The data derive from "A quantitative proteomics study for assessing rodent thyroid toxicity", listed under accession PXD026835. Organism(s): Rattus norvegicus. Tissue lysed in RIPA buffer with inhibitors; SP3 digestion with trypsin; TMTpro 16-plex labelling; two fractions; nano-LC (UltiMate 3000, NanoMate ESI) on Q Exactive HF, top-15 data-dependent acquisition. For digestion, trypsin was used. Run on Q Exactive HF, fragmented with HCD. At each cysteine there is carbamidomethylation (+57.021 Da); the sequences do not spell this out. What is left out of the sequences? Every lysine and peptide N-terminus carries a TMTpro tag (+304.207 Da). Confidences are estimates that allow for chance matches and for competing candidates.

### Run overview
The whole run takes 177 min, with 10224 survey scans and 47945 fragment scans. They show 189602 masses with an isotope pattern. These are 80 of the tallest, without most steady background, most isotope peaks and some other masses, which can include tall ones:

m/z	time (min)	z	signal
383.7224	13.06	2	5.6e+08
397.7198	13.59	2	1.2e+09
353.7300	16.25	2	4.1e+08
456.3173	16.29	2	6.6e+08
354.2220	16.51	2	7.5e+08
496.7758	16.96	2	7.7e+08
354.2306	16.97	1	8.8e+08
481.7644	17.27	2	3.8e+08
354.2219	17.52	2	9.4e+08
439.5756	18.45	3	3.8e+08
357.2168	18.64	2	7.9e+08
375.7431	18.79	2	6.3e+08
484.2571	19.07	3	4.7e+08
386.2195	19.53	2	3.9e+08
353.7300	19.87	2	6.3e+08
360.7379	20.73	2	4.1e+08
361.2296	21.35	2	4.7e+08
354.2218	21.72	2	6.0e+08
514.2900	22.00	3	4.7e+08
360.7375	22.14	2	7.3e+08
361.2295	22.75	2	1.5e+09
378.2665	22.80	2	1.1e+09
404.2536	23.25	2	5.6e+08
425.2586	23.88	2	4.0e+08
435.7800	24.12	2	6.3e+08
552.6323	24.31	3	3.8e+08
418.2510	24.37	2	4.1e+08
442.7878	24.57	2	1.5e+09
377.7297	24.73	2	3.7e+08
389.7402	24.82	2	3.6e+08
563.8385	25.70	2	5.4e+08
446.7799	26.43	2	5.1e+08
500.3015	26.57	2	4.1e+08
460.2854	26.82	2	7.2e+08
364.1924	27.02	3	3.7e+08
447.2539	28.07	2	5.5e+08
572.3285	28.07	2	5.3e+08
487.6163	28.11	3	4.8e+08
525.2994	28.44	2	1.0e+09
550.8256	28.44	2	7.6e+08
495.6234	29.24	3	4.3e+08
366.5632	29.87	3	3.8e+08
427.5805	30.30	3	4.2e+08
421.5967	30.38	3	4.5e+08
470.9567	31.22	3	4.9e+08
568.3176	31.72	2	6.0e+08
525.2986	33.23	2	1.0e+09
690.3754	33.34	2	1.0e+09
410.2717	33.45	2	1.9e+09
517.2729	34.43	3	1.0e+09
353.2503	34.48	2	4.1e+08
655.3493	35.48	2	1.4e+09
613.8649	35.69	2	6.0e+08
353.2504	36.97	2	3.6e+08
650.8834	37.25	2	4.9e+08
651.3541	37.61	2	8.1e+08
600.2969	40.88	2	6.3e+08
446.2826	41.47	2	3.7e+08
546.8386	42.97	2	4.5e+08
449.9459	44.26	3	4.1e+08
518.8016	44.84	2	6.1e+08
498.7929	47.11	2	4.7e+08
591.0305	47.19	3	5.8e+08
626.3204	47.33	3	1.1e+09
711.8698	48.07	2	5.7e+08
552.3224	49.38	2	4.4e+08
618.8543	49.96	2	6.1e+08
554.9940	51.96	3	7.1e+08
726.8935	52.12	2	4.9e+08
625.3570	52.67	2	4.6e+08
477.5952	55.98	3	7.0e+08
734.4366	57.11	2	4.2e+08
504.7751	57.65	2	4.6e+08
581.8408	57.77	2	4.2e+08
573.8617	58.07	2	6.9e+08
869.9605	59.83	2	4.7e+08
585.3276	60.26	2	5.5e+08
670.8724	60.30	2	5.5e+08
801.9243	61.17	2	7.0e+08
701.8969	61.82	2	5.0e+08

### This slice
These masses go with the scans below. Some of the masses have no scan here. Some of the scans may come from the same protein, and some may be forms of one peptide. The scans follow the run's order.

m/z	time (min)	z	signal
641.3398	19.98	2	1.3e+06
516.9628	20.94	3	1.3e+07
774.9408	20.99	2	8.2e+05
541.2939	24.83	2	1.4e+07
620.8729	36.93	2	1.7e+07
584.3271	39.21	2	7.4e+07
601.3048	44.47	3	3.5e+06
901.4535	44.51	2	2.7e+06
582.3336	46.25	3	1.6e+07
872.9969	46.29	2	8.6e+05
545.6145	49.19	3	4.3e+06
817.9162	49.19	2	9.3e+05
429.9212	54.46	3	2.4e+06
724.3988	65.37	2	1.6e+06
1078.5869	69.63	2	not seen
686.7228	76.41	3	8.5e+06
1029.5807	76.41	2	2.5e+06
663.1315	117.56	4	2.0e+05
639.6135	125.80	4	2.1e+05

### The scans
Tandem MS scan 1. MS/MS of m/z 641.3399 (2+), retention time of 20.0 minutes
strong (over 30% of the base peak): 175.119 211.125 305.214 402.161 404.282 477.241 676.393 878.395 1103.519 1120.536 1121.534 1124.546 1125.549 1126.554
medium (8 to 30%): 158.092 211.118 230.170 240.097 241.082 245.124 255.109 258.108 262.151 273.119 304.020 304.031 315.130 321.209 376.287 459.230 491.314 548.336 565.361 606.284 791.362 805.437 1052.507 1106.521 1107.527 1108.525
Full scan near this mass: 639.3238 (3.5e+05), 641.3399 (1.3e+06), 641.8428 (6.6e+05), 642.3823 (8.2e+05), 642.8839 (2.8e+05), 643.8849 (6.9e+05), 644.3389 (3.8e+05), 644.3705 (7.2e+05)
Likeliest peptide: VSGQEQSSR
Match probability: 99%
Protein: Angel homolog 2 (Angel2, F1LT13)
Peak assignments: y1-NH3 at 158.092 | y1 at 175.119 | y2-NH3 at 245.124 | int SGQ-H2O at 255.109 | y2 at 262.151 | int SGQ at 273.119 | intact tag at 305.214 | int GQE at 315.130 | a1 at 376.287 | int SGQE at 402.161 | b1 at 404.282 | y4-H2O at 459.230 | y4 at 477.241 | b2 at 491.314 | b3 at 548.336 | y5 at 606.284 | b4 at 676.393 | y7 at 791.362 | b5 at 805.437 | y8 at 878.395

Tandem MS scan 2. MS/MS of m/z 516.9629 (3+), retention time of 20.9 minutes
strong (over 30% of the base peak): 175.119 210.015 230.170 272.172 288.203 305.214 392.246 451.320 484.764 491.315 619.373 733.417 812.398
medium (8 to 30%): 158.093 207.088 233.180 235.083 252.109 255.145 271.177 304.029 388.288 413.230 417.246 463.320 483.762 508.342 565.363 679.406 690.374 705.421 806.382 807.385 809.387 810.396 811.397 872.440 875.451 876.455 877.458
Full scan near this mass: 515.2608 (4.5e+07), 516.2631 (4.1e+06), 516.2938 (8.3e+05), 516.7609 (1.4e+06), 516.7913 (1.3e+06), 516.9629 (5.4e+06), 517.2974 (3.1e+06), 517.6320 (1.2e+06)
Likeliest peptide: SVQNHNNK
Match probability: 99%
Protein: Clathrin heavy chain 1 (Cltc, P11442)
Peak assignments: intact tag at 305.214 | b1 at 392.246 | y1 at 451.320 | a2 at 463.320 | b6-H2O++ at 483.762 | b2 at 491.315 | y2 at 565.363 | b3 at 619.373 | y3 at 679.406 | a4 at 705.421 | b4 at 733.417

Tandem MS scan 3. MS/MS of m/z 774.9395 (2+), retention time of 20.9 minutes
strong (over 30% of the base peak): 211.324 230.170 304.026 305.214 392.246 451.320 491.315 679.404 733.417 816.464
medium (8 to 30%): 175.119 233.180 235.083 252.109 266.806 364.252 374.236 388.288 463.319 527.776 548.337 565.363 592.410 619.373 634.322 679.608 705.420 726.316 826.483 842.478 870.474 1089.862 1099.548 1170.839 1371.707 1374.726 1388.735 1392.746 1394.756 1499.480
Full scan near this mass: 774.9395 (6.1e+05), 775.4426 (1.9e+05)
Same neutral mass as scan 2, at another charge and at about the same time. Shared peaks include that scan's b1, b2, b3, b4, y1, y2 and y3.
Likeliest peptide: SVQNHNNK
Match probability: 99%
Protein: Clathrin heavy chain 1 (Cltc, P11442)
Peak assignments: int NH at 252.109 | intact tag at 305.214 | a1 at 364.252 | b1 at 392.246 | y1 at 451.320 | a2 at 463.319 | b2 at 491.315 | y2-NH3 at 548.337 | y2 at 565.363 | b3 at 619.373 | y3 at 679.404 | a4 at 705.420 | b4 at 733.417 | y4 at 816.464 | a5 at 842.478 | b5 at 870.474

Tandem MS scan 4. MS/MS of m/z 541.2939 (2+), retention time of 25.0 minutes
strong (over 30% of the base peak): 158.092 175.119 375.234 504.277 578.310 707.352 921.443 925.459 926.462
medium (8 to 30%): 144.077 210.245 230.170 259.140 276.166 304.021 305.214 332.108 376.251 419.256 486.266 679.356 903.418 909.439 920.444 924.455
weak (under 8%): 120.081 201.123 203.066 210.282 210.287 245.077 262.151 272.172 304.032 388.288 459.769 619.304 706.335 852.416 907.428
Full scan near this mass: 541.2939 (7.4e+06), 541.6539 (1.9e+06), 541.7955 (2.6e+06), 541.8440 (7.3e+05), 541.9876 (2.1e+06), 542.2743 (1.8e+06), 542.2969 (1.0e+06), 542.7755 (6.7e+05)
Likeliest peptide: ASDEVTR
Match probability: 99%
Protein: Vinculin (Vcl, P85972)
Peak assignments: y1-NH3 at 158.092 | y1 at 175.119 | int VT at 201.123 | int SD at 203.066 | int DE at 245.077 | y2-NH3 at 259.140 | y2 at 276.166 | intact tag at 305.214 | int SDE at 332.108 | y3 at 375.234 | b1 at 376.251 | y4-H2O at 486.266 | y4 at 504.277 | b3 at 578.310 | y5 at 619.304 | a4 at 679.356 | y6 at 706.335 | b4 at 707.352

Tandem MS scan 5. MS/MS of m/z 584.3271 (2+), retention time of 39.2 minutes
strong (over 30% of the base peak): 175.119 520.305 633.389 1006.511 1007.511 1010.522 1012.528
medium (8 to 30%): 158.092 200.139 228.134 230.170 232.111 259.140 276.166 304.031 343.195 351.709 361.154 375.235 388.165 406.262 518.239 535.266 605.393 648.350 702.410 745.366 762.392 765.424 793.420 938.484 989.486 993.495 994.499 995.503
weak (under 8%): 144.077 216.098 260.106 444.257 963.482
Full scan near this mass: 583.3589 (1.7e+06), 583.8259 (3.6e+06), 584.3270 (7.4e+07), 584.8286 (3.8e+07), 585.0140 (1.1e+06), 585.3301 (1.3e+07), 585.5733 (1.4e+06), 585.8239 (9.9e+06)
Likeliest peptide: TNICVTR
Match probability: 99%
Protein: Long-chain specific acyl-CoA dehydrogenase, mitochondrial (Acadl, P15650)
Peak assignments: y1-NH3 at 158.092 | y1 at 175.119 | int NI-CO at 200.139 | int NI at 228.134 | int CV-CO at 232.111 | y2-NH3 at 259.140 | int CV at 260.106 | y2 at 276.166 | int CVT at 361.154 | y3 at 375.235 | int NIC at 388.165 | b1 at 406.262 | y4-NH3 at 518.239 | b2 at 520.305 | y4 at 535.266 | a3 at 605.393 | b3 at 633.389 | y5 at 648.350 | y6-NH3 at 745.366 | y6 at 762.392 | a4 at 765.424 | b4 at 793.420

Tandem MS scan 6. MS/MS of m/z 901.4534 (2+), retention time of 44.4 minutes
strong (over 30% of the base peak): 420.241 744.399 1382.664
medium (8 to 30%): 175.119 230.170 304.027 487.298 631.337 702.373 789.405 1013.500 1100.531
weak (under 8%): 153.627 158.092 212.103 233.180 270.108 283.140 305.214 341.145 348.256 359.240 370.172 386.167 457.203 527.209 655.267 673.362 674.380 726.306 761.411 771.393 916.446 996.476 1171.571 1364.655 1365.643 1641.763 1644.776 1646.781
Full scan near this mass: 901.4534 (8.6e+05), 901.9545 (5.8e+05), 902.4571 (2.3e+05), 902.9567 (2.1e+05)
Likeliest peptide: DPNASPGDAGEQAIR
Match probability: 99%
Protein: Vinculin (Vcl, P85972)
Peak assignments: y1-NH3 at 158.092 | y1 at 175.119 | int PN at 212.103 | int PGD at 270.108 | int PNA at 283.140 | intact tag at 305.214 | int PGDA at 341.145 | y3 at 359.240 | int PNAS at 370.172 | int AGEQ at 386.167 | b1 at 420.241 | y4 at 487.298 | int PGDAGE at 527.209 | b3 at 631.337 | y6 at 673.362 | a4 at 674.380 | b4 at 702.373 | y7 at 744.399 | a5 at 761.411 | b5-H2O at 771.393 | b5 at 789.405 | y9 at 916.446 | y10-NH3 at 996.476 | y10 at 1013.500 | y11 at 1100.531 | y12 at 1171.571 | y14-H2O at 1364.655 | y14-NH3 at 1365.643 | y14 at 1382.664

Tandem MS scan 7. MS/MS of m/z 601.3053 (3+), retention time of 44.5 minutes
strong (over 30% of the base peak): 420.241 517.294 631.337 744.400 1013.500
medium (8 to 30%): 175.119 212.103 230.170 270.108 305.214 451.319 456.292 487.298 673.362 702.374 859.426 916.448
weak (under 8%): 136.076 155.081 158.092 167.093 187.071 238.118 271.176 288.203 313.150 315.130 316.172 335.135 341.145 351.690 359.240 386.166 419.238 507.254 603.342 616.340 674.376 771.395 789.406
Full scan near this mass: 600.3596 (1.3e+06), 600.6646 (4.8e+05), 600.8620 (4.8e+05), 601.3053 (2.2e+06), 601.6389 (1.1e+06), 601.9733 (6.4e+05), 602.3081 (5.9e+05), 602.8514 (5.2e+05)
Same neutral mass as scan 6, in a different charge state and at about the same time. Shared peaks include that scan's b5, y1, y3, y4, y6, y7, y9 and y10.
Likeliest peptide: DPNASPGDAGEQAIR
Match probability: 99%
Protein: Vinculin (Vcl, P85972)
Peak assignments: int PG at 155.081 | y1-NH3 at 158.092 | y1 at 175.119 | int DA at 187.071 | int PN at 212.103 | int PGD at 270.108 | y2-NH3 at 271.176 | y2 at 288.203 | intact tag at 305.214 | int ASPG at 313.150 | int GEQ at 315.130 | int PGDA at 341.145 | y3 at 359.240 | int AGEQ at 386.166 | b1 at 420.241 | y4 at 487.298 | y10++ at 507.254 | b2 at 517.294 | a3 at 603.342 | y5 at 616.340 | b3 at 631.337 | y6 at 673.362 | a4 at 674.376 | b4 at 702.374 | y7 at 744.400 | b5-H2O at 771.395 | b5 at 789.406 | y8 at 859.426 | y9 at 916.448 | y10 at 1013.500

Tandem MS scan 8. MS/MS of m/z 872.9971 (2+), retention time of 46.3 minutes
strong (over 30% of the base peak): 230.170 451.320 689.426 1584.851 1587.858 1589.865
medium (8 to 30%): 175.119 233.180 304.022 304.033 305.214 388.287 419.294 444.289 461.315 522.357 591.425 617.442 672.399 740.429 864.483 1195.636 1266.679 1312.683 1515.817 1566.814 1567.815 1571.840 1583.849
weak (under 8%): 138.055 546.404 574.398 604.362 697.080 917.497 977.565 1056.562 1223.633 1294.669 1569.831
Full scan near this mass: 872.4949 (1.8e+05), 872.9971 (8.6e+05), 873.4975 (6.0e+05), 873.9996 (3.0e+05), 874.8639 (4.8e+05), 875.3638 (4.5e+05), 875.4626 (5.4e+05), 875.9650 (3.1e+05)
Likeliest peptide: RLDSASASMAK
Match probability: 99%
Protein: Long-chain specific acyl-CoA dehydrogenase, mitochondrial (Acadl, P15650)
Peak assignments: intact tag at 305.214 | y1 at 451.320 | b1 at 461.315 | y2 at 522.357 | a2 at 546.404 | b2 at 574.398 | b3-NH3 at 672.399 | b3 at 689.426 | y4 at 740.429 | p-NH3++ at 864.483 | b6-NH3 at 917.497 | y8 at 1056.562 | a9 at 1195.636 | b9 at 1223.633 | a10 at 1266.679 | b10 at 1294.669

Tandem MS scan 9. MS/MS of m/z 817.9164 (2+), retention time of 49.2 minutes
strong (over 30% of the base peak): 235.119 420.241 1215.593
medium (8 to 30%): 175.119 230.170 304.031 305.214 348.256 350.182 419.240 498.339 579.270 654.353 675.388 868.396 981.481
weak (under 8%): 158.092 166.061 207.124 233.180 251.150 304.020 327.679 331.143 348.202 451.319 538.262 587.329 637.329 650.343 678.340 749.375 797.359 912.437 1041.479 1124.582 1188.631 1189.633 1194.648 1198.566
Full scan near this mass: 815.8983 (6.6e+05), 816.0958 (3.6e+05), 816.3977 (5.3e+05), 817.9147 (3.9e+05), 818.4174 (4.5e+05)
Likeliest peptide: DPHLACVAYER
Match probability: 99%
Protein: Clathrin heavy chain 1 (Cltc, P11442)
Peak assignments: y1-NH3 at 158.092 | y1 at 175.119 | int PH-CO at 207.124 | int PH at 235.119 | int HL at 251.150 | intact tag at 305.214 | int ACV at 331.143 | int PHL at 348.202 | int PHLA at 419.240 | b1 at 420.241 | y4 at 538.262 | int PHLAC at 579.270 | y5 at 637.329 | b3 at 654.353 | int PHLACV at 678.340 | y6 at 797.359 | y7 at 868.396 | y8 at 981.481 | y10-NH3 at 1198.566 | y10 at 1215.593

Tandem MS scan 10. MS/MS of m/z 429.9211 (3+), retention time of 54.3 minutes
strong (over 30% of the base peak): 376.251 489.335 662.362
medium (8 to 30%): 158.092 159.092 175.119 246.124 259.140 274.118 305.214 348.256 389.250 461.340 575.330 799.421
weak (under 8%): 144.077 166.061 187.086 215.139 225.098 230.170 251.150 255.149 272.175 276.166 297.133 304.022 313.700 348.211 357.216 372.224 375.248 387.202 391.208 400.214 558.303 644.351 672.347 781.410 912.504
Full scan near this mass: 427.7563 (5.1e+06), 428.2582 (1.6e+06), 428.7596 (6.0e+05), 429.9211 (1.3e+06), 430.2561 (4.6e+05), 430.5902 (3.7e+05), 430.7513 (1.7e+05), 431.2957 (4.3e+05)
Likeliest peptide: AIHSWLTR
Match probability: 99%
Protein: Proteasome subunit beta type-4 (Psmb4, P34067)
Peak assignments: y1-NH3 at 158.092 | imm W at 159.092 | y1 at 175.119 | int LT at 215.139 | int HS at 225.098 | int SW-CO at 246.124 | int IH at 251.150 | y2-NH3 at 259.140 | int SW at 274.118 | y2 at 276.166 | intact tag at 305.214 | b3++ at 313.700 | b4-H2O++ at 348.211 | a1 at 348.256 | b4++ at 357.216 | y3-NH3 at 372.224 | b1 at 376.251 | int SWL at 387.202 | y3 at 389.250 | y6-H2O++ at 391.208 | y6++ at 400.214 | a2 at 461.340 | b2 at 489.335 | y4-NH3 at 558.303 | y4 at 575.330 | y5-H2O at 644.351 | y5 at 662.362 | y6-H2O at 781.410 | y6 at 799.421 | y7 at 912.504

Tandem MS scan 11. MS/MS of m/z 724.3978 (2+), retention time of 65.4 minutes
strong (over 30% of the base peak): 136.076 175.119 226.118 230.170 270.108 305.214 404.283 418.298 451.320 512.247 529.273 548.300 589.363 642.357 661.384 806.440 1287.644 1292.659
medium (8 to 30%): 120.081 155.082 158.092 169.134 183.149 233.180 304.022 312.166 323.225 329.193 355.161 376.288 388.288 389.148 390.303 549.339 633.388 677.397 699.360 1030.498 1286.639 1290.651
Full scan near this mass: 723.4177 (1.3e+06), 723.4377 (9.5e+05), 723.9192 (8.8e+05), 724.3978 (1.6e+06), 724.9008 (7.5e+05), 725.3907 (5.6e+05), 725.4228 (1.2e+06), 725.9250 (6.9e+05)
Likeliest peptide: LMQELPQER
Match probability: 99%
Protein: Long-chain specific acyl-CoA dehydrogenase, mitochondrial (Acadl, P15650)
Peak assignments: y1-NH3 at 158.092 | y1 at 175.119 | intact tag at 305.214 | int PQE at 355.161 | int MQE at 389.148 | a1 at 390.303 | b1 at 418.298 | y4-NH3 at 512.247 | y4 at 529.273 | b2 at 549.339 | y5 at 642.357 | b3 at 677.397 | b4 at 806.440 | y8 at 1030.498

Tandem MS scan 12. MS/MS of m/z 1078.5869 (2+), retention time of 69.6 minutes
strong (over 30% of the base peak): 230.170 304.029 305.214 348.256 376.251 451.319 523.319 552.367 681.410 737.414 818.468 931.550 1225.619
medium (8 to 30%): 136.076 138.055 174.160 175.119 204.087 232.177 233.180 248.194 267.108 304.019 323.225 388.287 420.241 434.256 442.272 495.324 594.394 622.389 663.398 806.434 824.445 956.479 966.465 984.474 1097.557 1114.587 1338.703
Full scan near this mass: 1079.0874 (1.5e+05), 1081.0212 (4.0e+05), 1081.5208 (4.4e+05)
Likeliest peptide: AFVDSCLQLHETK
Match probability: 99%
Protein: Long-chain specific acyl-CoA dehydrogenase, mitochondrial (Acadl, P15650)
Peak assignments: int HE at 267.108 | intact tag at 305.214 | a1 at 348.256 | b1 at 376.251 | y1 at 451.319 | a2 at 495.324 | b2 at 523.319 | y2 at 552.367 | a3 at 594.394 | b3 at 622.389 | y3-H2O at 663.398 | y3 at 681.410 | b4 at 737.414 | b5-H2O at 806.434 | y4 at 818.468 | b5 at 824.445 | y5 at 931.550 | a6 at 956.479 | b6-H2O at 966.465 | b6 at 984.474 | b7 at 1097.557 | b8 at 1225.619 | b9 at 1338.703

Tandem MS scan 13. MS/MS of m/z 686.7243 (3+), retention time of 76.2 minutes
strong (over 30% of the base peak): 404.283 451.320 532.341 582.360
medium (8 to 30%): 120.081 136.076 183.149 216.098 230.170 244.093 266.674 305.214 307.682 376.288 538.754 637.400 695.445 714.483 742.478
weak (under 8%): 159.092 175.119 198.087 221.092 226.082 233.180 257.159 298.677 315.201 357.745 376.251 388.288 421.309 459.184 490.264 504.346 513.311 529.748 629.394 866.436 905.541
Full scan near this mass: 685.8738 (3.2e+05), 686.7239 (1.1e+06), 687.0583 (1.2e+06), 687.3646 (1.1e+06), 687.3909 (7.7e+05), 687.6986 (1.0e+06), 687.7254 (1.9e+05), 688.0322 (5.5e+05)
Likeliest peptide: VQPIYGGTNEIMK
Match probability: 99%
Protein: Long-chain specific acyl-CoA dehydrogenase, mitochondrial (Acadl, P15650)
Peak assignments: imm Y at 136.076 | int TN-H2O at 198.087 | int TN at 216.098 | int YG at 221.092 | int NE-H2O at 226.082 | int NE at 244.093 | intact tag at 305.214 | a1 at 376.288 | b1 at 404.283 | y1 at 451.320 | a2 at 504.346 | b2 at 532.341 | y2 at 582.360 | b3 at 629.394 | y3 at 695.445 | a4 at 714.483 | b4 at 742.478 | b5 at 905.541

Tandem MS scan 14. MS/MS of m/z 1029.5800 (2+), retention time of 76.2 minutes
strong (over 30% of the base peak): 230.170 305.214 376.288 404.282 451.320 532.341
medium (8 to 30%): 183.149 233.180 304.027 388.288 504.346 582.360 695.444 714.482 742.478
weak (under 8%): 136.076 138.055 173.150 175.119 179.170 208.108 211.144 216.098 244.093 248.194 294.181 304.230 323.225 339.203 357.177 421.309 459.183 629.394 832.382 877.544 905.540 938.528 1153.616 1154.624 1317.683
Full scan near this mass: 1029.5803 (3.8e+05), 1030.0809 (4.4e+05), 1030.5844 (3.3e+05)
Same neutral mass as scan 13, at another charge and at about the same time. The peaks in common include scan 13's b1, b2, b3, b4, b5, y1, y2 and y3.
Likeliest peptide: VQPIYGGTNEIMK
Match probability: 99%
Protein: Long-chain specific acyl-CoA dehydrogenase, mitochondrial (Acadl, P15650)
Peak assignments: imm Y at 136.076 | int PI-CO at 183.149 | int PI at 211.144 | int TN at 216.098 | int NE at 244.093 | intact tag at 305.214 | int QPI at 339.203 | int NEI at 357.177 | a1 at 376.288 | b1 at 404.282 | y1 at 451.320 | a2 at 504.346 | b2 at 532.341 | y2 at 582.360 | b3 at 629.394 | y3 at 695.444 | a4 at 714.482 | b4 at 742.478 | a5 at 877.544 | b5 at 905.540 | y5 at 938.528 | y8 at 1153.616 | y8 iso1 at 1154.624

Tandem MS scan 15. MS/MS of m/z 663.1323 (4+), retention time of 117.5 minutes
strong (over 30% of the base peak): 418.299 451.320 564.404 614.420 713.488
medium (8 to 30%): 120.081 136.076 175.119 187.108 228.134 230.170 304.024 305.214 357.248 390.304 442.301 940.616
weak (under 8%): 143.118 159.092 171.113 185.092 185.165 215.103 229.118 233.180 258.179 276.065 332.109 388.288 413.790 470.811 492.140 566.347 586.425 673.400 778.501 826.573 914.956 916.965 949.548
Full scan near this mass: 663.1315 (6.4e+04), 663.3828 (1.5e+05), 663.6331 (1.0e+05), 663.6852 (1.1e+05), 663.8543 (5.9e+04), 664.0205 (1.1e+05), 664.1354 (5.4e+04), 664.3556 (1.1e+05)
Likeliest peptide: LPVVIGGLLDVDCSEDVIK
Match probability: 90%
Protein: Clathrin heavy chain 1 (Cltc, P11442)
Peak assignments: int IG-CO at 143.118 | int IG at 171.113 | int DV-CO at 187.108 | int DV at 215.103 | int IGG at 228.134 | int LD at 229.118 | int DC at 276.065 | intact tag at 305.214 | int SED at 332.109 | a1 at 390.304 | b1 at 418.299 | y1 at 451.320 | int DCSE at 492.140 | y2 at 564.404 | a3 at 586.425 | b3 at 614.420 | b4 at 713.488 | y4 at 778.501 | b5 at 826.573 | b7 at 940.616

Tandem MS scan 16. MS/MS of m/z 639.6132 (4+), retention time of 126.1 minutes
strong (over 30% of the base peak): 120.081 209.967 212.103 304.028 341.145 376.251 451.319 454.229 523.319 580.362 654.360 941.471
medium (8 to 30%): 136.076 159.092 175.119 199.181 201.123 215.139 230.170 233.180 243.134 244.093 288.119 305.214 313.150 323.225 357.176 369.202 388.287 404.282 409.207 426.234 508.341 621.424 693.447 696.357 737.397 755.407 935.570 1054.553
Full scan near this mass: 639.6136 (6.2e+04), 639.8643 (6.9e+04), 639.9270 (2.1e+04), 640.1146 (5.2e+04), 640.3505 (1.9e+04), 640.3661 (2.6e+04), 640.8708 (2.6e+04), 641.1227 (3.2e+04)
Likeliest peptide: AFMTADLPNELIELLEK
Match probability: 99%
Protein: Clathrin heavy chain 1 (Cltc, P11442)
Peak assignments: imm F at 120.081 | int PN at 212.103 | int EL-CO at 215.139 | int EL at 243.134 | int NE at 244.093 | int TAD at 288.119 | intact tag at 305.214 | int PNE at 341.145 | int NEL at 357.176 | b1 at 376.251 | y1 at 451.319 | int LPNE at 454.229 | b2 at 523.319 | y2 at 580.362 | b3 at 654.360 | y3 at 693.447 | int PNELIE at 696.357 | b4-H2O at 737.397 | b4 at 755.407 | y5 at 935.570 | b6 at 941.471 | b7 at 1054.553

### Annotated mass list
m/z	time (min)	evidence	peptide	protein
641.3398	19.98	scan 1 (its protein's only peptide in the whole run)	VSGQEQSSR	Angel2 (rests on one peptide)
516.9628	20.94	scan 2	SVQNHNNK	Cltc
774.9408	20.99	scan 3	SVQNHNNK	Cltc
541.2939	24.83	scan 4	ASDEVTR	Vcl
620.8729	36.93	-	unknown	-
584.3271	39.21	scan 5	TNICVTR	Acadl
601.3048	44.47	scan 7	DPNASPGDAGEQAIR	Vcl
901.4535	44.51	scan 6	DPNASPGDAGEQAIR	Vcl
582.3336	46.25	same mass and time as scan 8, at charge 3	RLDSASASMAK	Acadl
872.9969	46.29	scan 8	RLDSASASMAK	Acadl
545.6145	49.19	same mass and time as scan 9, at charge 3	DPHLACVAYER	Cltc
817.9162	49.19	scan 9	DPHLACVAYER	Cltc
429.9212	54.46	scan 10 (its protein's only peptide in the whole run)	AIHSWLTR	Psmb4 (rests on one peptide)
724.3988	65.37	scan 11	LMQELPQER	Acadl
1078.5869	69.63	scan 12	AFVDSCLQLHETK	Acadl
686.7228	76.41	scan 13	VQPIYGGTNEIMK	Acadl
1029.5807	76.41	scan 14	VQPIYGGTNEIMK	Acadl
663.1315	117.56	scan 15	LPVVIGGLLDVDCSEDVIK	Cltc
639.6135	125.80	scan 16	AFMTADLPNELIELLEK	Cltc

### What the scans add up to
- Scans 2, 3, 9, 15 and 16: 4 peptides of Clathrin heavy chain 1 (Cltc, P11442). These scans cover residues 812-830, 913-923, 994-1010 and 1454-1461 of its 1675 residues.
- Scans 4, 6 and 7: 2 peptides of Vinculin (Vcl, P85972). These scans cover residues 286-300 and 957-963 of its 1066 residues.
- Scans 5, 8, 11, 12, 13 and 14: 5 peptides of Long-chain specific acyl-CoA dehydrogenase, mitochondrial (Acadl, P15650). These scans cover residues 284-292, 339-369 and 407-419 of its 430 residues.